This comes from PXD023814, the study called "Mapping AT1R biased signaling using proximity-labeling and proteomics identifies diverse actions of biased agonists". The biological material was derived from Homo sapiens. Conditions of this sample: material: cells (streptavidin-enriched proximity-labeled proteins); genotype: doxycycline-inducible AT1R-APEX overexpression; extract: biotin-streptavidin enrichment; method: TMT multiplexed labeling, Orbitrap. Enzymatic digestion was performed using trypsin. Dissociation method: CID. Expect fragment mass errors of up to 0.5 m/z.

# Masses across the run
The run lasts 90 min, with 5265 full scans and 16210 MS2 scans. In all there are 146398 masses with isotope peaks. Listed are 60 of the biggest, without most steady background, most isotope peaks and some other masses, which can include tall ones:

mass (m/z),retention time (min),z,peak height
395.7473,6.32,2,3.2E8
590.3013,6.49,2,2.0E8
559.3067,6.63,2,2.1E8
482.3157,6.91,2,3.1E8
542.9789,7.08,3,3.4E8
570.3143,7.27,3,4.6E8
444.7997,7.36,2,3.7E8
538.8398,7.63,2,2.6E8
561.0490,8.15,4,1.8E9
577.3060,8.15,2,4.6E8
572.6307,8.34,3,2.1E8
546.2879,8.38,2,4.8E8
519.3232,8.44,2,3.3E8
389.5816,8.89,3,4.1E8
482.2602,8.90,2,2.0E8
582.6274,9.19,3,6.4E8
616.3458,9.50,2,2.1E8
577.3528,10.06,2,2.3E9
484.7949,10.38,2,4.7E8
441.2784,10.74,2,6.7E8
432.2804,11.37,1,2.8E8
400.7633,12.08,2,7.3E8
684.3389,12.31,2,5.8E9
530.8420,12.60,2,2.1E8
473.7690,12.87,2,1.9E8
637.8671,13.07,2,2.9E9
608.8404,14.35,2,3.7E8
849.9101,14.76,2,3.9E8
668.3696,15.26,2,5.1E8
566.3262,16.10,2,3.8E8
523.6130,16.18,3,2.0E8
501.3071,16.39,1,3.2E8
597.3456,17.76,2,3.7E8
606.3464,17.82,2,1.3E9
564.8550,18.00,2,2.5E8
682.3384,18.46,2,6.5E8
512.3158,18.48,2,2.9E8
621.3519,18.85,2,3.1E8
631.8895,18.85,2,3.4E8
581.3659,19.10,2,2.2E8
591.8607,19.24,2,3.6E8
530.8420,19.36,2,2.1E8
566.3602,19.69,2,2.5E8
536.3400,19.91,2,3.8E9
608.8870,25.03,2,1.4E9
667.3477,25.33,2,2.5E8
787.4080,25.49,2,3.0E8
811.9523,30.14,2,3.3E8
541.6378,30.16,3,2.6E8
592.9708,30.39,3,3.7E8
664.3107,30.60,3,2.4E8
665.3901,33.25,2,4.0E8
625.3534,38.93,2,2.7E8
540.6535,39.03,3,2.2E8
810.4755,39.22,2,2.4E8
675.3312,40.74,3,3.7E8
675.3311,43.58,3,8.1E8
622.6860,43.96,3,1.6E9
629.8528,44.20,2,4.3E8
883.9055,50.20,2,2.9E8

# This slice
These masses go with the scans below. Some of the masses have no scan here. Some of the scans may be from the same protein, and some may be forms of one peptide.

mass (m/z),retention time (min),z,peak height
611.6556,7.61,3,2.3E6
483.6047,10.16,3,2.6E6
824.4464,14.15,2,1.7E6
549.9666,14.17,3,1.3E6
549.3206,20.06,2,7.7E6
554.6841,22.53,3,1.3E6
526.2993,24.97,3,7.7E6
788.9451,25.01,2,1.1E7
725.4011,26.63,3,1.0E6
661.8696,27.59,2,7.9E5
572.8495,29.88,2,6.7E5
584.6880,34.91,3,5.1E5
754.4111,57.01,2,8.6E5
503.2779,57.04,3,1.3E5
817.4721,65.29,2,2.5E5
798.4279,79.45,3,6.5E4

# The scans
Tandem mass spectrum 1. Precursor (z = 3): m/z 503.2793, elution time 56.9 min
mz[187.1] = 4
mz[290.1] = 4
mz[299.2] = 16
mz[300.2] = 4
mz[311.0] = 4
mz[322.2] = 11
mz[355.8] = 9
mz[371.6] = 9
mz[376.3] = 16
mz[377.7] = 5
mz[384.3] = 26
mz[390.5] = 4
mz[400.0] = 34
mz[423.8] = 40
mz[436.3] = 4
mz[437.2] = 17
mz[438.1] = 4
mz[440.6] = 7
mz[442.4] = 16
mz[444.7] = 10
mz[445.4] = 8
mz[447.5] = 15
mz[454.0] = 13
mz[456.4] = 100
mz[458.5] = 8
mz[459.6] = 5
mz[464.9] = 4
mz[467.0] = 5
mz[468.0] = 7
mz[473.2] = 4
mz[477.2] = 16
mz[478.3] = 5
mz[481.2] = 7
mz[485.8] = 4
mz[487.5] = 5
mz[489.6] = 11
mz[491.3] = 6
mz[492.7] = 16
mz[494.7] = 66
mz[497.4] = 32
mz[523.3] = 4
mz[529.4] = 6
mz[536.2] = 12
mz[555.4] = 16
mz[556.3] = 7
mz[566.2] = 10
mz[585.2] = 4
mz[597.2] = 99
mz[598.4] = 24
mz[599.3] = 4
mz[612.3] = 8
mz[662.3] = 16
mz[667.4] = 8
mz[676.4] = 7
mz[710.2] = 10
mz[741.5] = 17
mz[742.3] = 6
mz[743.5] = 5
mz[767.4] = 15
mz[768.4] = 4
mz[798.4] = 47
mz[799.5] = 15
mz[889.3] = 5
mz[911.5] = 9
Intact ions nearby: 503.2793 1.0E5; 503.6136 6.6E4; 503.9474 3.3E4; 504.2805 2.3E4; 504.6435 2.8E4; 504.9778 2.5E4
Fragment ions: 299.2 [y4(2+)], 322.2 [y2], 355.8 [y5(2+)], 384.3 [y6(2+)], 400.0 [b6(2+)], 437.2 [y3], 438.1 [y3 13C], 442.4 [b2], 447.5 [b7-18(2+)], 456.4 [b7(2+)], 477.2 [y8(2+)], 497.4 [prec-18(3+)], 536.2 [b8(2+)], 555.4 [b3], 556.3 [b3 13C], 597.2 [y4], 598.4 [y4 13C], 667.4 [b10(2+)], 710.2 [y5], 741.5 [b5], 742.3 [b5 13C], 767.4 [y6], 768.4 [y6 13C], 798.4 [b6], 799.5 [b6 13C], 911.5 [b7]
First choice: (tmt)-LVLGEGLC(cam)DFR
Confidence: highly likely, 90%
Could also be: -
Source protein: Rab11 family-interacting protein 1 (RAB11FIP1, Q6WKZ4)

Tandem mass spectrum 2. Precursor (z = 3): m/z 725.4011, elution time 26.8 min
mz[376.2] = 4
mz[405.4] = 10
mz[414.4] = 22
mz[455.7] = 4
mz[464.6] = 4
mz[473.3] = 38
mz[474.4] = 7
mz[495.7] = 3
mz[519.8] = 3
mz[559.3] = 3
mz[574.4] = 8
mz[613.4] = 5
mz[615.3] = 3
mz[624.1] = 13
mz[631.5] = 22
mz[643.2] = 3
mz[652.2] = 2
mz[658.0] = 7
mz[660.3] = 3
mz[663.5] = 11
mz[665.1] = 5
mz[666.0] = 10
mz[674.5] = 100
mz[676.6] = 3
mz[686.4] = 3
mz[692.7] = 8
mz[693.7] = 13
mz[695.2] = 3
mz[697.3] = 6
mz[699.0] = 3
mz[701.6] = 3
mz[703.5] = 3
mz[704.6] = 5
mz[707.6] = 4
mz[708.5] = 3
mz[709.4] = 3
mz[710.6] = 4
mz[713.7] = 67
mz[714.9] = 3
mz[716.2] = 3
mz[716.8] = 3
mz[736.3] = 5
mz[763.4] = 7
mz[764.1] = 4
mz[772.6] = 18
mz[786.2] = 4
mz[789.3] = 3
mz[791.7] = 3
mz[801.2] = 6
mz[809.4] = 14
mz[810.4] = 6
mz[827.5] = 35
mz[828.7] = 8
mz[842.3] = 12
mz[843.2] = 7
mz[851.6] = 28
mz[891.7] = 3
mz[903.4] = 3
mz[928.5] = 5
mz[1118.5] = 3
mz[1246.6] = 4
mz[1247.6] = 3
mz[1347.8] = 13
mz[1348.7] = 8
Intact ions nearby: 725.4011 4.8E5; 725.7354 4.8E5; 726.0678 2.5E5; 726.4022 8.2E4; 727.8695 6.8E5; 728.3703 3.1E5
Fragment ions: 376.2 [y1], 414.4 [y6(2+)], 473.3 [y2], 474.4 [y2 13C], 559.3 [b3], 574.4 [y3], 624.1 [b9(2+)], 631.5 [y4], 674.5 [b10(2+)], 693.7 [y11(2+)], 713.7 [b11-18(2+)], 772.6 [b12(2+)], 809.4 [y6-18], 810.4 [y6-18 13C], 827.5 [y6], 828.7 [y6 13C], 842.3 [b14-18(2+)], 851.6 [b14(2+)], 928.5 [y7], 1246.6 [b9], 1247.6 [b9 13C], 1347.8 [b10], 1348.7 [b10 13C]
First choice: (tmt)-TEVVMNSQQTPVGTPK(tmt)
Confidence: almost certain, 99%
Could also be: -
Source protein: Paralemmin-1 (PALM, O75781)

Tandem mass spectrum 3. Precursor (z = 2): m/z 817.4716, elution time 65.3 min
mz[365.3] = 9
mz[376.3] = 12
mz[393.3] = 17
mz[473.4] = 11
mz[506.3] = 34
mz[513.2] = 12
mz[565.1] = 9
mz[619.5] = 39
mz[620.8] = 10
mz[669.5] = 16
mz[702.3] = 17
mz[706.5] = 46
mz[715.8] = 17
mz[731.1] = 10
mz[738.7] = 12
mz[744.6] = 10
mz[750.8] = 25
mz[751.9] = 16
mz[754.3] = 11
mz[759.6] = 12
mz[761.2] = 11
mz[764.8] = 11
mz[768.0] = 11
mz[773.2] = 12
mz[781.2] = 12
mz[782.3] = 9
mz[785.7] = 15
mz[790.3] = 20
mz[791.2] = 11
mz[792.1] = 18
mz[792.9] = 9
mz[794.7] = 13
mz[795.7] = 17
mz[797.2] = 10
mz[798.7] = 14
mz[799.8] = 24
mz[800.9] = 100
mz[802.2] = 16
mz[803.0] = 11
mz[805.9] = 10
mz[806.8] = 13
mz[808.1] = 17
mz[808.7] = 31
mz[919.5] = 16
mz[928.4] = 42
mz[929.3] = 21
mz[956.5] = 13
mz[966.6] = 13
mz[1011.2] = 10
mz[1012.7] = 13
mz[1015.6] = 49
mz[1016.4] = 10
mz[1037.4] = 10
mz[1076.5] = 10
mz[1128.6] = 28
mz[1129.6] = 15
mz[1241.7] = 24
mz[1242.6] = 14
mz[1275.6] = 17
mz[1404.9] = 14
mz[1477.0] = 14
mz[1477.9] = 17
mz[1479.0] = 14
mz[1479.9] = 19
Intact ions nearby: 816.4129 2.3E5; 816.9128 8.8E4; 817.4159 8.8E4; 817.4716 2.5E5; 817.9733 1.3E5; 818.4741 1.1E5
Fragment ions: 365.3 [a1], 393.3 [b1], 506.3 [b2], 565.1 [y10(2+)], 619.5 [b3], 706.5 [b4], 808.7 [prec-18(2+)], 928.4 [y8], 929.3 [y8 13C], 1015.6 [y9], 1016.4 [y9 13C], 1128.6 [y10], 1129.6 [y10 13C], 1241.7 [y11], 1242.6 [y11 13C], 1275.6 [b9]
First choice: (tmt)-YLLSPETIEALR
Confidence: almost certain, 99%
Could also be: -
Source protein: High affinity cGMP-specific 3',5'-cyclic phosphodiesterase 9A (PDE9A, O76083)

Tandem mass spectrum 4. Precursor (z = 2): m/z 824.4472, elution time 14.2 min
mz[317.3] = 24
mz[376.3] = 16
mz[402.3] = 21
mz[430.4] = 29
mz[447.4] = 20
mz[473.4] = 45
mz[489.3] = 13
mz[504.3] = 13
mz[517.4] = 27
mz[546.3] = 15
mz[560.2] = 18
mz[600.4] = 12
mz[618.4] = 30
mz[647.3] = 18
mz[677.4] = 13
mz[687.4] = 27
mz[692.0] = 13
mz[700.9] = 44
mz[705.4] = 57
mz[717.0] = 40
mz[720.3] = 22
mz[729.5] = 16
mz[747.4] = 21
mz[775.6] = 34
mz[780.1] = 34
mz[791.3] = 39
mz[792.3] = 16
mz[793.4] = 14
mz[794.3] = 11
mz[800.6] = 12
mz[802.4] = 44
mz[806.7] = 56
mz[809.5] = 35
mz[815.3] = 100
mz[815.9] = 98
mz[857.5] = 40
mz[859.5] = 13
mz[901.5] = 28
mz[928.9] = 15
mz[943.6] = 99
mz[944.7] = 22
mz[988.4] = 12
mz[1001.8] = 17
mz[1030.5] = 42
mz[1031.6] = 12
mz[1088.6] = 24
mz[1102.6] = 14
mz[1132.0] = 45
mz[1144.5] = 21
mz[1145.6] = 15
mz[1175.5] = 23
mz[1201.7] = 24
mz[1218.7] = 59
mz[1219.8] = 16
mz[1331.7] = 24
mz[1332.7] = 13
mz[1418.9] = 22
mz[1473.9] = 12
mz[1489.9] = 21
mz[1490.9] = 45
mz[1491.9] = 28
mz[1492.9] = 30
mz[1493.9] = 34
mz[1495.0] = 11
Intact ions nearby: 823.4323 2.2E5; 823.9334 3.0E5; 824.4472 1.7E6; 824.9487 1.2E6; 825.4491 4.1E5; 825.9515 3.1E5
Fragment ions: 317.3 [b1], 402.3 [a2], 430.4 [b2], 447.4 [y4], 489.3 [a3], 517.4 [b3], 546.3 [y5], 600.4 [b4-18], 618.4 [b4], 677.4 [a5], 687.4 [b5-18], 705.4 [b5], 747.4 [y7], 802.4 [b6], 815.3 [prec-18(2+)], 901.5 [b7], 943.6 [y9], 944.7 [y9 13C], 1030.5 [y10], 1031.6 [y10 13C], 1102.6 [b9], 1201.7 [b10], 1218.7 [y12], 1219.8 [y12 13C], 1331.7 [y13], 1332.7 [y13 13C], 1473.9 [b13]
First choice: (tmt)-SLSTSPVSNVSNAR
Confidence: almost certain, 99%
Could also be: -
Source protein: Tyrosine-protein kinase transmembrane receptor ROR2 (ROR2, Q01974)

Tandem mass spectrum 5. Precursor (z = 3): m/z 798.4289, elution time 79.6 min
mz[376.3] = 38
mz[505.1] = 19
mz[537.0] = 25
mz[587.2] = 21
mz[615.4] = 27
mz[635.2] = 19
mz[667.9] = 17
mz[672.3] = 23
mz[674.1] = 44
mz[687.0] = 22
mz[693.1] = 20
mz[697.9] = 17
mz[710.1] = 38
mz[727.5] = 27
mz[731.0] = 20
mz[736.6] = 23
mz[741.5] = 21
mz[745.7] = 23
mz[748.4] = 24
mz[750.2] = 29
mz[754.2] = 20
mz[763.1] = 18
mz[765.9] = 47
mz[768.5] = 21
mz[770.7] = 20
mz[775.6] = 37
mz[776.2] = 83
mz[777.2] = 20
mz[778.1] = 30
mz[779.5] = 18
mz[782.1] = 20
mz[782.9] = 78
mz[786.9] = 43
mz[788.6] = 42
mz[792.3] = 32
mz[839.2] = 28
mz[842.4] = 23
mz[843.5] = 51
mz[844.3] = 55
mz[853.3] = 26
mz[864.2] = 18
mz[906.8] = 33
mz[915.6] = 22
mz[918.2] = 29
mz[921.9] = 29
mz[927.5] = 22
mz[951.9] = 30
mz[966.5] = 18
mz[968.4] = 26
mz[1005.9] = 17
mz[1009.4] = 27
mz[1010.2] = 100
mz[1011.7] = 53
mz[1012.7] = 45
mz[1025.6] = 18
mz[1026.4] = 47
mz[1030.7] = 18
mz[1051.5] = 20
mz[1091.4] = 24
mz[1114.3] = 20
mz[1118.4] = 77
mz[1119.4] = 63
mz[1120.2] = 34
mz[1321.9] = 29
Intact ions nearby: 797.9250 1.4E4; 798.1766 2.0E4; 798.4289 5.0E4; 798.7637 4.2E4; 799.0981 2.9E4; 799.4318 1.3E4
Fragment ions: 376.3 [y1], 537.0 [y7(2+)], 776.2 [y11(2+)], 839.2 [b14(2+)], 843.5 [b7], 951.9 [b16(2+)], 1009.4 [b17(2+)], 1026.4 [y17(2+)], 1321.9 [b11]
First choice: (tmt)-LGGSLADSYLDEGFLLDK(tmt) plus a sodium ion in place of a proton (+21.982 Da), site not determined
Confidence: less likely, 25%
Could also be: -
Source protein: T-complex protein 1 subunit beta (CCT2, P78371), if the peptide is right

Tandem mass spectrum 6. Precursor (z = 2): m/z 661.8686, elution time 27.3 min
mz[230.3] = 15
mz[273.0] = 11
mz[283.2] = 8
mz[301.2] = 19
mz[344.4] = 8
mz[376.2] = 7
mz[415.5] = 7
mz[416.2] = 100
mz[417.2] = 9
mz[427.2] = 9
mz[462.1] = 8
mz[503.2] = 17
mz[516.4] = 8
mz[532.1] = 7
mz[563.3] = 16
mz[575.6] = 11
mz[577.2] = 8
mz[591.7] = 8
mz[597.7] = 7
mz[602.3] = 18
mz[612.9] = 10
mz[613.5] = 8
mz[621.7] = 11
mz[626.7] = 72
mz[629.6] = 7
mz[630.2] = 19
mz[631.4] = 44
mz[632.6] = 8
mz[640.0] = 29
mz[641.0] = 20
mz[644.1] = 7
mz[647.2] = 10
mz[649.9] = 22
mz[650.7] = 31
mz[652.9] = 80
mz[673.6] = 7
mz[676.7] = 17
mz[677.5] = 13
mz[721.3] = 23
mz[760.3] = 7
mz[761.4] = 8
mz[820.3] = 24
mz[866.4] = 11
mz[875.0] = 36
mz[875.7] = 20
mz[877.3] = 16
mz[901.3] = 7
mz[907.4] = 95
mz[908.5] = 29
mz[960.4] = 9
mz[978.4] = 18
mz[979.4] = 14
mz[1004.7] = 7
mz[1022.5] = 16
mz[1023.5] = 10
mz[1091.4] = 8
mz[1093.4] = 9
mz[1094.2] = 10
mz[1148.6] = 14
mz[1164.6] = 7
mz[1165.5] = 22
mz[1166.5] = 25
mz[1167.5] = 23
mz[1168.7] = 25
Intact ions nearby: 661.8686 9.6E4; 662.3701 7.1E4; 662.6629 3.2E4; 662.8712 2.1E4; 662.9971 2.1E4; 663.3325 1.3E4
Fragment ions: 273.0 [a1], 301.2 [b1], 416.2 [b2], 417.2 [b2 13C], 503.2 [y5], 563.3 [b3], 602.3 [y6], 652.9 [prec-18(2+)], 721.3 [b5], 760.3 [y8], 820.3 [b6], 877.3 [b7], 907.4 [y9], 908.5 [y9 13C], 960.4 [b8-18], 978.4 [b8], 979.4 [b8 13C], 1022.5 [y10], 1023.5 [y10 13C], 1091.4 [b9], 1148.6 [b10]
First choice: (tmt)-ADFSAVGTIGR
Confidence: almost certain, 99%
Could also be: -
Source protein: PH domain leucine-rich repeat-containing protein phosphatase 1 (PHLPP1, O60346)

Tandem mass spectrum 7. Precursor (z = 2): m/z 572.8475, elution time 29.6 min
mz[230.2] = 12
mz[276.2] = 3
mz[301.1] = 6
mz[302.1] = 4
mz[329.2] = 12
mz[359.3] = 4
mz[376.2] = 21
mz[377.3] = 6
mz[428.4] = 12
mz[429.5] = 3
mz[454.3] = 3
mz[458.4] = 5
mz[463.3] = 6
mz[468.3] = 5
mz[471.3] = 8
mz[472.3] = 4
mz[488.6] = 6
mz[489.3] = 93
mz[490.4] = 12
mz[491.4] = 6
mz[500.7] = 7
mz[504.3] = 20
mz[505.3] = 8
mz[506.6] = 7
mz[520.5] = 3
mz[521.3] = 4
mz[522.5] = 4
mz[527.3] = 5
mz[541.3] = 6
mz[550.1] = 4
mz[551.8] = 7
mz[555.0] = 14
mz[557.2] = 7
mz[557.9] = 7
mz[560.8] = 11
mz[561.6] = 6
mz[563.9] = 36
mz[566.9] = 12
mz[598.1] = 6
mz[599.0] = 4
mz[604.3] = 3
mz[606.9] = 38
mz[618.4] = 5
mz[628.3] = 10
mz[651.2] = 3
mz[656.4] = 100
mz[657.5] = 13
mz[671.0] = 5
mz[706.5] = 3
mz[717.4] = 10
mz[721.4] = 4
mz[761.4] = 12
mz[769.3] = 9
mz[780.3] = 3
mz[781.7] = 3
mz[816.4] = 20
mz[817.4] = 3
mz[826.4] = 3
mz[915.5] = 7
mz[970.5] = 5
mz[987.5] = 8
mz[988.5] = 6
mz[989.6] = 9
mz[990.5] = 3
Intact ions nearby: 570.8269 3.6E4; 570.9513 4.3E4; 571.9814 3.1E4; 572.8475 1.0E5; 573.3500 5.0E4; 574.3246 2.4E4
Fragment ions: 329.2 [b1], 376.2 [y4], 377.3 [y4 13C], 428.4 [b2], 429.5 [b2 13C], 471.3 [y5-18], 489.3 [y5], 490.4 [y5 13C], 541.3 [b3], 563.9 [prec-18(2+)], 604.3 [y6], 656.4 [b4], 657.5 [b4 13C], 717.4 [y7], 769.3 [b5], 816.4 [y8], 817.4 [y8 13C], 970.5 [b8]
First choice: (tmt)-VVIDLGGSR
Confidence: almost certain, 99%
Could also be: -
Source protein: Protein DOP1B (DOP1B, Q9Y3R5)

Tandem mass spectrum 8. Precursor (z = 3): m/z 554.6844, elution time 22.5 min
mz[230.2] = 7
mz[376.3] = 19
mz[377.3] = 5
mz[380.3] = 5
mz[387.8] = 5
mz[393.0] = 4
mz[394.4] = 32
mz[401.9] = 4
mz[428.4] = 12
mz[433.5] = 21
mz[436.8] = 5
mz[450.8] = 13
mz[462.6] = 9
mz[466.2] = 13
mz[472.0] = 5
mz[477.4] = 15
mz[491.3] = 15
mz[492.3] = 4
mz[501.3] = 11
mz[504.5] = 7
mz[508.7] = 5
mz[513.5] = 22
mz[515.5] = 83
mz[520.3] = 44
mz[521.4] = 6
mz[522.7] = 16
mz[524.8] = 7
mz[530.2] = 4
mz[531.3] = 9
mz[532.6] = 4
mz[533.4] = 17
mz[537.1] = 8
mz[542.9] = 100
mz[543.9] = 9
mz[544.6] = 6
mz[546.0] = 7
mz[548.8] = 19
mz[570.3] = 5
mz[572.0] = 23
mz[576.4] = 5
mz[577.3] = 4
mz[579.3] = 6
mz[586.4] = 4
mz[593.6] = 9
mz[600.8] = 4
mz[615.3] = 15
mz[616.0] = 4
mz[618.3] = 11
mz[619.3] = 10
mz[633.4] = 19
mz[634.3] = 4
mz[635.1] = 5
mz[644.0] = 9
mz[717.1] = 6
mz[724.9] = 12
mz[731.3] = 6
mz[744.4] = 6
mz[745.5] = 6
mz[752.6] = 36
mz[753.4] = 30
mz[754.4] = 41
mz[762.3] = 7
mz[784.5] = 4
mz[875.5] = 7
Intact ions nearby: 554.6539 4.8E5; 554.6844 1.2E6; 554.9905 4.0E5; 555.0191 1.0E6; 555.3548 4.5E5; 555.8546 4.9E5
Fragment ions: 376.3 [y1], 377.3 [y1 13C], 394.4 [b3(2+)], 433.5 [y2], 450.8 [b4(2+)], 515.5 [b5(2+)], 520.3 [y3], 521.4 [y3 13C], 548.8 [prec-18(3+)], 572.0 [b6(2+)], 615.3 [b7(2+) or y4-18], 633.4 [y4], 634.3 [y4 13C], 644.0 [b8(2+)], 762.3 [y5], 875.5 [y6]
First choice: (tmt)-K(tmt)AELEISGK(tmt)
Confidence: almost certain, 99%
Could also be: -
Source protein: Sickle tail protein homolog (KIAA1217, Q5T5P2)

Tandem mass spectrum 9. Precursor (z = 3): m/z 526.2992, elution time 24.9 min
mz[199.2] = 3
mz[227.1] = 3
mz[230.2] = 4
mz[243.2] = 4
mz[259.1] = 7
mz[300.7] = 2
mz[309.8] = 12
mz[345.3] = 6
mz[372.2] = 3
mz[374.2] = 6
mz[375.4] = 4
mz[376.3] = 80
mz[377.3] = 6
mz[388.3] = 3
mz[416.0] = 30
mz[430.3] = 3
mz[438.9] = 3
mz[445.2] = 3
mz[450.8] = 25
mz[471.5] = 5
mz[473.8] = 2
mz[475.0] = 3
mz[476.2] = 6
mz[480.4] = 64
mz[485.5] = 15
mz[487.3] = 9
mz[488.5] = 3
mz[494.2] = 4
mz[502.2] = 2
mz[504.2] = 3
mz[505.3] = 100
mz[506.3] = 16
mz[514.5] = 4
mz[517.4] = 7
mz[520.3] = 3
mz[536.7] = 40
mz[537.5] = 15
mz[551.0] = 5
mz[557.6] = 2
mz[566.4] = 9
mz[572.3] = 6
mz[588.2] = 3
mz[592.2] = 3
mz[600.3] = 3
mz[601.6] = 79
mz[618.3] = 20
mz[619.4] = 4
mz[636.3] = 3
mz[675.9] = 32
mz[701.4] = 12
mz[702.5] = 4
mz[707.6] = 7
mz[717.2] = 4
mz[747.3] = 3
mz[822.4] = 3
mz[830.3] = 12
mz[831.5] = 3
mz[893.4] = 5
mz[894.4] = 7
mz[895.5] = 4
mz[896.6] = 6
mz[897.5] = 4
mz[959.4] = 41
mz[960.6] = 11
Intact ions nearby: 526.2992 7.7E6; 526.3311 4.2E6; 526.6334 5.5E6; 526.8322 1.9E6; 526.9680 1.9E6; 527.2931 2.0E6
Fragment ions: 309.8 [y3(2+)], 372.2 [b2], 376.3 [y1], 377.3 [y1 13C], 416.0 [b6(2+)], 438.9 [y5(2+)], 480.4 [b7(2+)], 487.3 [y2-18], 505.3 [y2], 506.3 [y2 13C], 536.7 [b8(2+)], 572.3 [b4], 600.3 [y3-18], 601.6 [b9(2+)], 618.3 [y3], 619.4 [y3 13C], 701.4 [b5], 702.5 [b5 13C], 830.3 [b6], 831.5 [b6 13C], 959.4 [b7]
First choice: (tmt)-AALSEEELEK(tmt)
Confidence: almost certain, 99%
Could also be: -
Source protein: Eukaryotic translation initiation factor 4 gamma 1 (EIF4G1, Q04637)

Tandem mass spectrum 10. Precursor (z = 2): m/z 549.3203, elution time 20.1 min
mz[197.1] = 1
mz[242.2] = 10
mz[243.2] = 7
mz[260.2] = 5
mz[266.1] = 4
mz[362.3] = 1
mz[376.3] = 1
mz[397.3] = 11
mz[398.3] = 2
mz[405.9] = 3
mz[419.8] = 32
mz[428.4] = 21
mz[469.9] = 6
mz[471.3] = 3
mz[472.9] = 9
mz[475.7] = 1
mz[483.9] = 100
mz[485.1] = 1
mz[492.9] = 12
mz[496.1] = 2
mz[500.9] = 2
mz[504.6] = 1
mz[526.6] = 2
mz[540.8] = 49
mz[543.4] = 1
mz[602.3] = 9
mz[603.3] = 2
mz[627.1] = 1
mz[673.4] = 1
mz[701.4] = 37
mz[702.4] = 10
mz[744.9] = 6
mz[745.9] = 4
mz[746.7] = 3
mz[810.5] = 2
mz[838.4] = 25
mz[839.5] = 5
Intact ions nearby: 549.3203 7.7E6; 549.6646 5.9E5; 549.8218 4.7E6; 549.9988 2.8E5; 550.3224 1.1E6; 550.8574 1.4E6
Fragment ions: 242.2 [y2-18], 260.2 [y2], 397.3 [y3], 398.3 [y3 13C], 419.8 [b6(2+)], 471.3 [b3], 483.9 [b7(2+)], 496.1 [y4], 602.3 [b4], 603.3 [b4 13C], 701.4 [b5], 702.4 [b5 13C], 810.5 [a6], 838.4 [b6], 839.5 [b6 13C]
First choice: (tmt)-AAVMVHQL
Confidence: almost certain, 99%
Could also be: -
Source protein: Catenin beta-1 (CTNNB1, P35222)

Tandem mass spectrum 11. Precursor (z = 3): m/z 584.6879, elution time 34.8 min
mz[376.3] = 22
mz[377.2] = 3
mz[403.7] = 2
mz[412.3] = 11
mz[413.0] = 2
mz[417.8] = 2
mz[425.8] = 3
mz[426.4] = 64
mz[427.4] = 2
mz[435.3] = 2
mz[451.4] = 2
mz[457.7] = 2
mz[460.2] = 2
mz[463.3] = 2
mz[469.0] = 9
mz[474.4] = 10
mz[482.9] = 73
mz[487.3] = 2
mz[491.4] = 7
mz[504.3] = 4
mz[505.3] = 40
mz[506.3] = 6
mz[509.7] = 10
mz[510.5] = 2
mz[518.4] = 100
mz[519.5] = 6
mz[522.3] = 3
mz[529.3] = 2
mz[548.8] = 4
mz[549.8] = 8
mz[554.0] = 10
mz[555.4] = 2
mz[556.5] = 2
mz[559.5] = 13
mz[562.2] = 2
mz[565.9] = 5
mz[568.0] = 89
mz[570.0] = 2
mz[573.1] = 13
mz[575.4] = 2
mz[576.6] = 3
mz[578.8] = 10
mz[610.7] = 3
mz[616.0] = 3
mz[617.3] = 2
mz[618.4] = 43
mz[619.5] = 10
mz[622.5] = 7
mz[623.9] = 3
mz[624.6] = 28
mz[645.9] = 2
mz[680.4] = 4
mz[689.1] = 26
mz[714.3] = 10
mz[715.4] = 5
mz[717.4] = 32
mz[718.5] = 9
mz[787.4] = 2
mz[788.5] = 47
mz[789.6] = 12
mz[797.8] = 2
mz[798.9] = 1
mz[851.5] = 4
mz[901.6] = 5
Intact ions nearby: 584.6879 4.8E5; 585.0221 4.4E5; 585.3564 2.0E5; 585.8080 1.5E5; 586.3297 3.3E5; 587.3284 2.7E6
Fragment ions: 376.3 [y1], 377.2 [y1 13C], 412.3 [b2-18], 426.4 [b6(2+)], 451.4 [y6(2+)], 482.9 [b7(2+)], 487.3 [y2-18], 505.3 [y2], 506.3 [y2 13C], 509.7 [b8-17(2+) or b8-18(2+)], 518.4 [b8(2+)], 529.3 [b3], 568.0 [b9(2+)], 578.8 [prec-18(3+)], 618.4 [y3], 619.5 [y3 13C], 624.6 [b10(2+)], 689.1 [b11(2+)], 714.3 [b5], 715.4 [b5 13C], 717.4 [y4], 718.5 [y4 13C], 788.5 [y5], 789.6 [y5 13C], 851.5 [b6], 901.6 [y6]
First choice: (tmt)-AEVANHLAVLEK(tmt)
Confidence: almost certain, 99%
Could also be: -
Source protein: High affinity cGMP-specific 3',5'-cyclic phosphodiesterase 9A (PDE9A, O76083)

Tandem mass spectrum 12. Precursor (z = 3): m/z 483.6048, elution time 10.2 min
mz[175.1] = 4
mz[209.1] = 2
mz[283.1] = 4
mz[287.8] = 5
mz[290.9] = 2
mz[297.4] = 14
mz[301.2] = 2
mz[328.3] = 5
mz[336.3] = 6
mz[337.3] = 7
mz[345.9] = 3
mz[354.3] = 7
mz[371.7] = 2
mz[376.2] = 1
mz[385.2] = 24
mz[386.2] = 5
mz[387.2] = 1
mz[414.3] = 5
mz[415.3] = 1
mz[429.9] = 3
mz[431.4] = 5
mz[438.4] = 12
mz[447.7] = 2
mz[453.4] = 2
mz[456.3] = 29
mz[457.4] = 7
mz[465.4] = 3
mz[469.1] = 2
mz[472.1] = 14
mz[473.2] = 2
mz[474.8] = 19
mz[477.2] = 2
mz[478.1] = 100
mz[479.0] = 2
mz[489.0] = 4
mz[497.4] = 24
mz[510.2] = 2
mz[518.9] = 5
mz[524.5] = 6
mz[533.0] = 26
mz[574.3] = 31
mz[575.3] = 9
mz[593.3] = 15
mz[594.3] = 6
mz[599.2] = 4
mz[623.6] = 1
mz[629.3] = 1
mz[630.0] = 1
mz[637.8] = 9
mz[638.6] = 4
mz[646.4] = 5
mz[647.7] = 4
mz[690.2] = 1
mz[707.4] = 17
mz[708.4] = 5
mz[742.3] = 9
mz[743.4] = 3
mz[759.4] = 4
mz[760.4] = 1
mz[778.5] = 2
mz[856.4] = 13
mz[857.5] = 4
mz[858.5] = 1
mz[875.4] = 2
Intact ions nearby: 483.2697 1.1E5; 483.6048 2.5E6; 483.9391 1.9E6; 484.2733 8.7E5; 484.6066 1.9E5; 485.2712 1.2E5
Fragment ions: 175.1 [y1], 297.4 [y5(2+)], 301.2 [b1], 354.3 [y6(2+)], 371.7 [b5(2+)], 385.2 [y3], 414.3 [b2], 415.3 [b2 13C], 438.4 [y8(2+)], 456.3 [y4], 457.4 [y4 13C], 497.4 [b7(2+)], 533.0 [b8(2+)], 574.3 [b3], 575.3 [b3 13C], 593.3 [y5], 594.3 [y5 13C], 637.8 [b10(2+)], 707.4 [y6], 708.4 [y6 13C], 742.3 [b5], 743.4 [b5 13C], 778.5 [y7], 856.4 [b6], 857.5 [b6 13C], 875.4 [y8]
First choice: (tmt)-ALC(cam)PANHAPLR
Confidence: almost certain, 99%
Could also be: -
Source protein: Catenin beta-1 (CTNNB1, P35222)

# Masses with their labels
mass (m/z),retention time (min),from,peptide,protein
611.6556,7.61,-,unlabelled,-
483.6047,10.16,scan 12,(tmt)-ALC(cam)PANHAPLR,CTNNB1
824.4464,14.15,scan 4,(tmt)-SLSTSPVSNVSNAR,ROR2
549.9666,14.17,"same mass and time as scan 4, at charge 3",(tmt)-SLSTSPVSNVSNAR,ROR2
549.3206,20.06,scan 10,(tmt)-AAVMVHQL,CTNNB1
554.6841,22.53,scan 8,(tmt)-K(tmt)AELEISGK(tmt),KIAA1217
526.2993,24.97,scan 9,(tmt)-AALSEEELEK(tmt),EIF4G1
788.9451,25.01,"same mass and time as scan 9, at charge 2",(tmt)-AALSEEELEK(tmt),EIF4G1
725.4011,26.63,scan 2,(tmt)-TEVVMNSQQTPVGTPK(tmt),PALM
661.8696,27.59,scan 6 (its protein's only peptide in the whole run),(tmt)-ADFSAVGTIGR,PHLPP1 (rests on one peptide)
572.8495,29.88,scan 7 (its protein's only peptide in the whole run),(tmt)-VVIDLGGSR,DOP1B (rests on one peptide)
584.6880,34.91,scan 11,(tmt)-AEVANHLAVLEK(tmt),PDE9A
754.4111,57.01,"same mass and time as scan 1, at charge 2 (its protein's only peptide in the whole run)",(tmt)-LVLGEGLC(cam)DFR,RAB11FIP1 (rests on one peptide)
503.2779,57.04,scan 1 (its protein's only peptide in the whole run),(tmt)-LVLGEGLC(cam)DFR,RAB11FIP1 (rests on one peptide)
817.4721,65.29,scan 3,(tmt)-YLLSPETIEALR,PDE9A
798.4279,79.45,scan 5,"(tmt)-LGGSLADSYLDEGFLLDK(tmt) plus a sodium ion in place of a proton (+21.982 Da), site not determined (only a guess)","CCT2, if the peptide is right"

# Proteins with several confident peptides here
- Scans 3 and 11: 2 peptides of High affinity cGMP-specific 3',5'-cyclic phosphodiesterase 9A (PDE9A, O76083). These scans cover residues 175-186 and 246-257 of its 593 residues.
- Scans 10 and 12: 2 peptides of Catenin beta-1 (CTNNB1, P35222). These scans cover residues 171-178 and 518-528 of its 781 residues.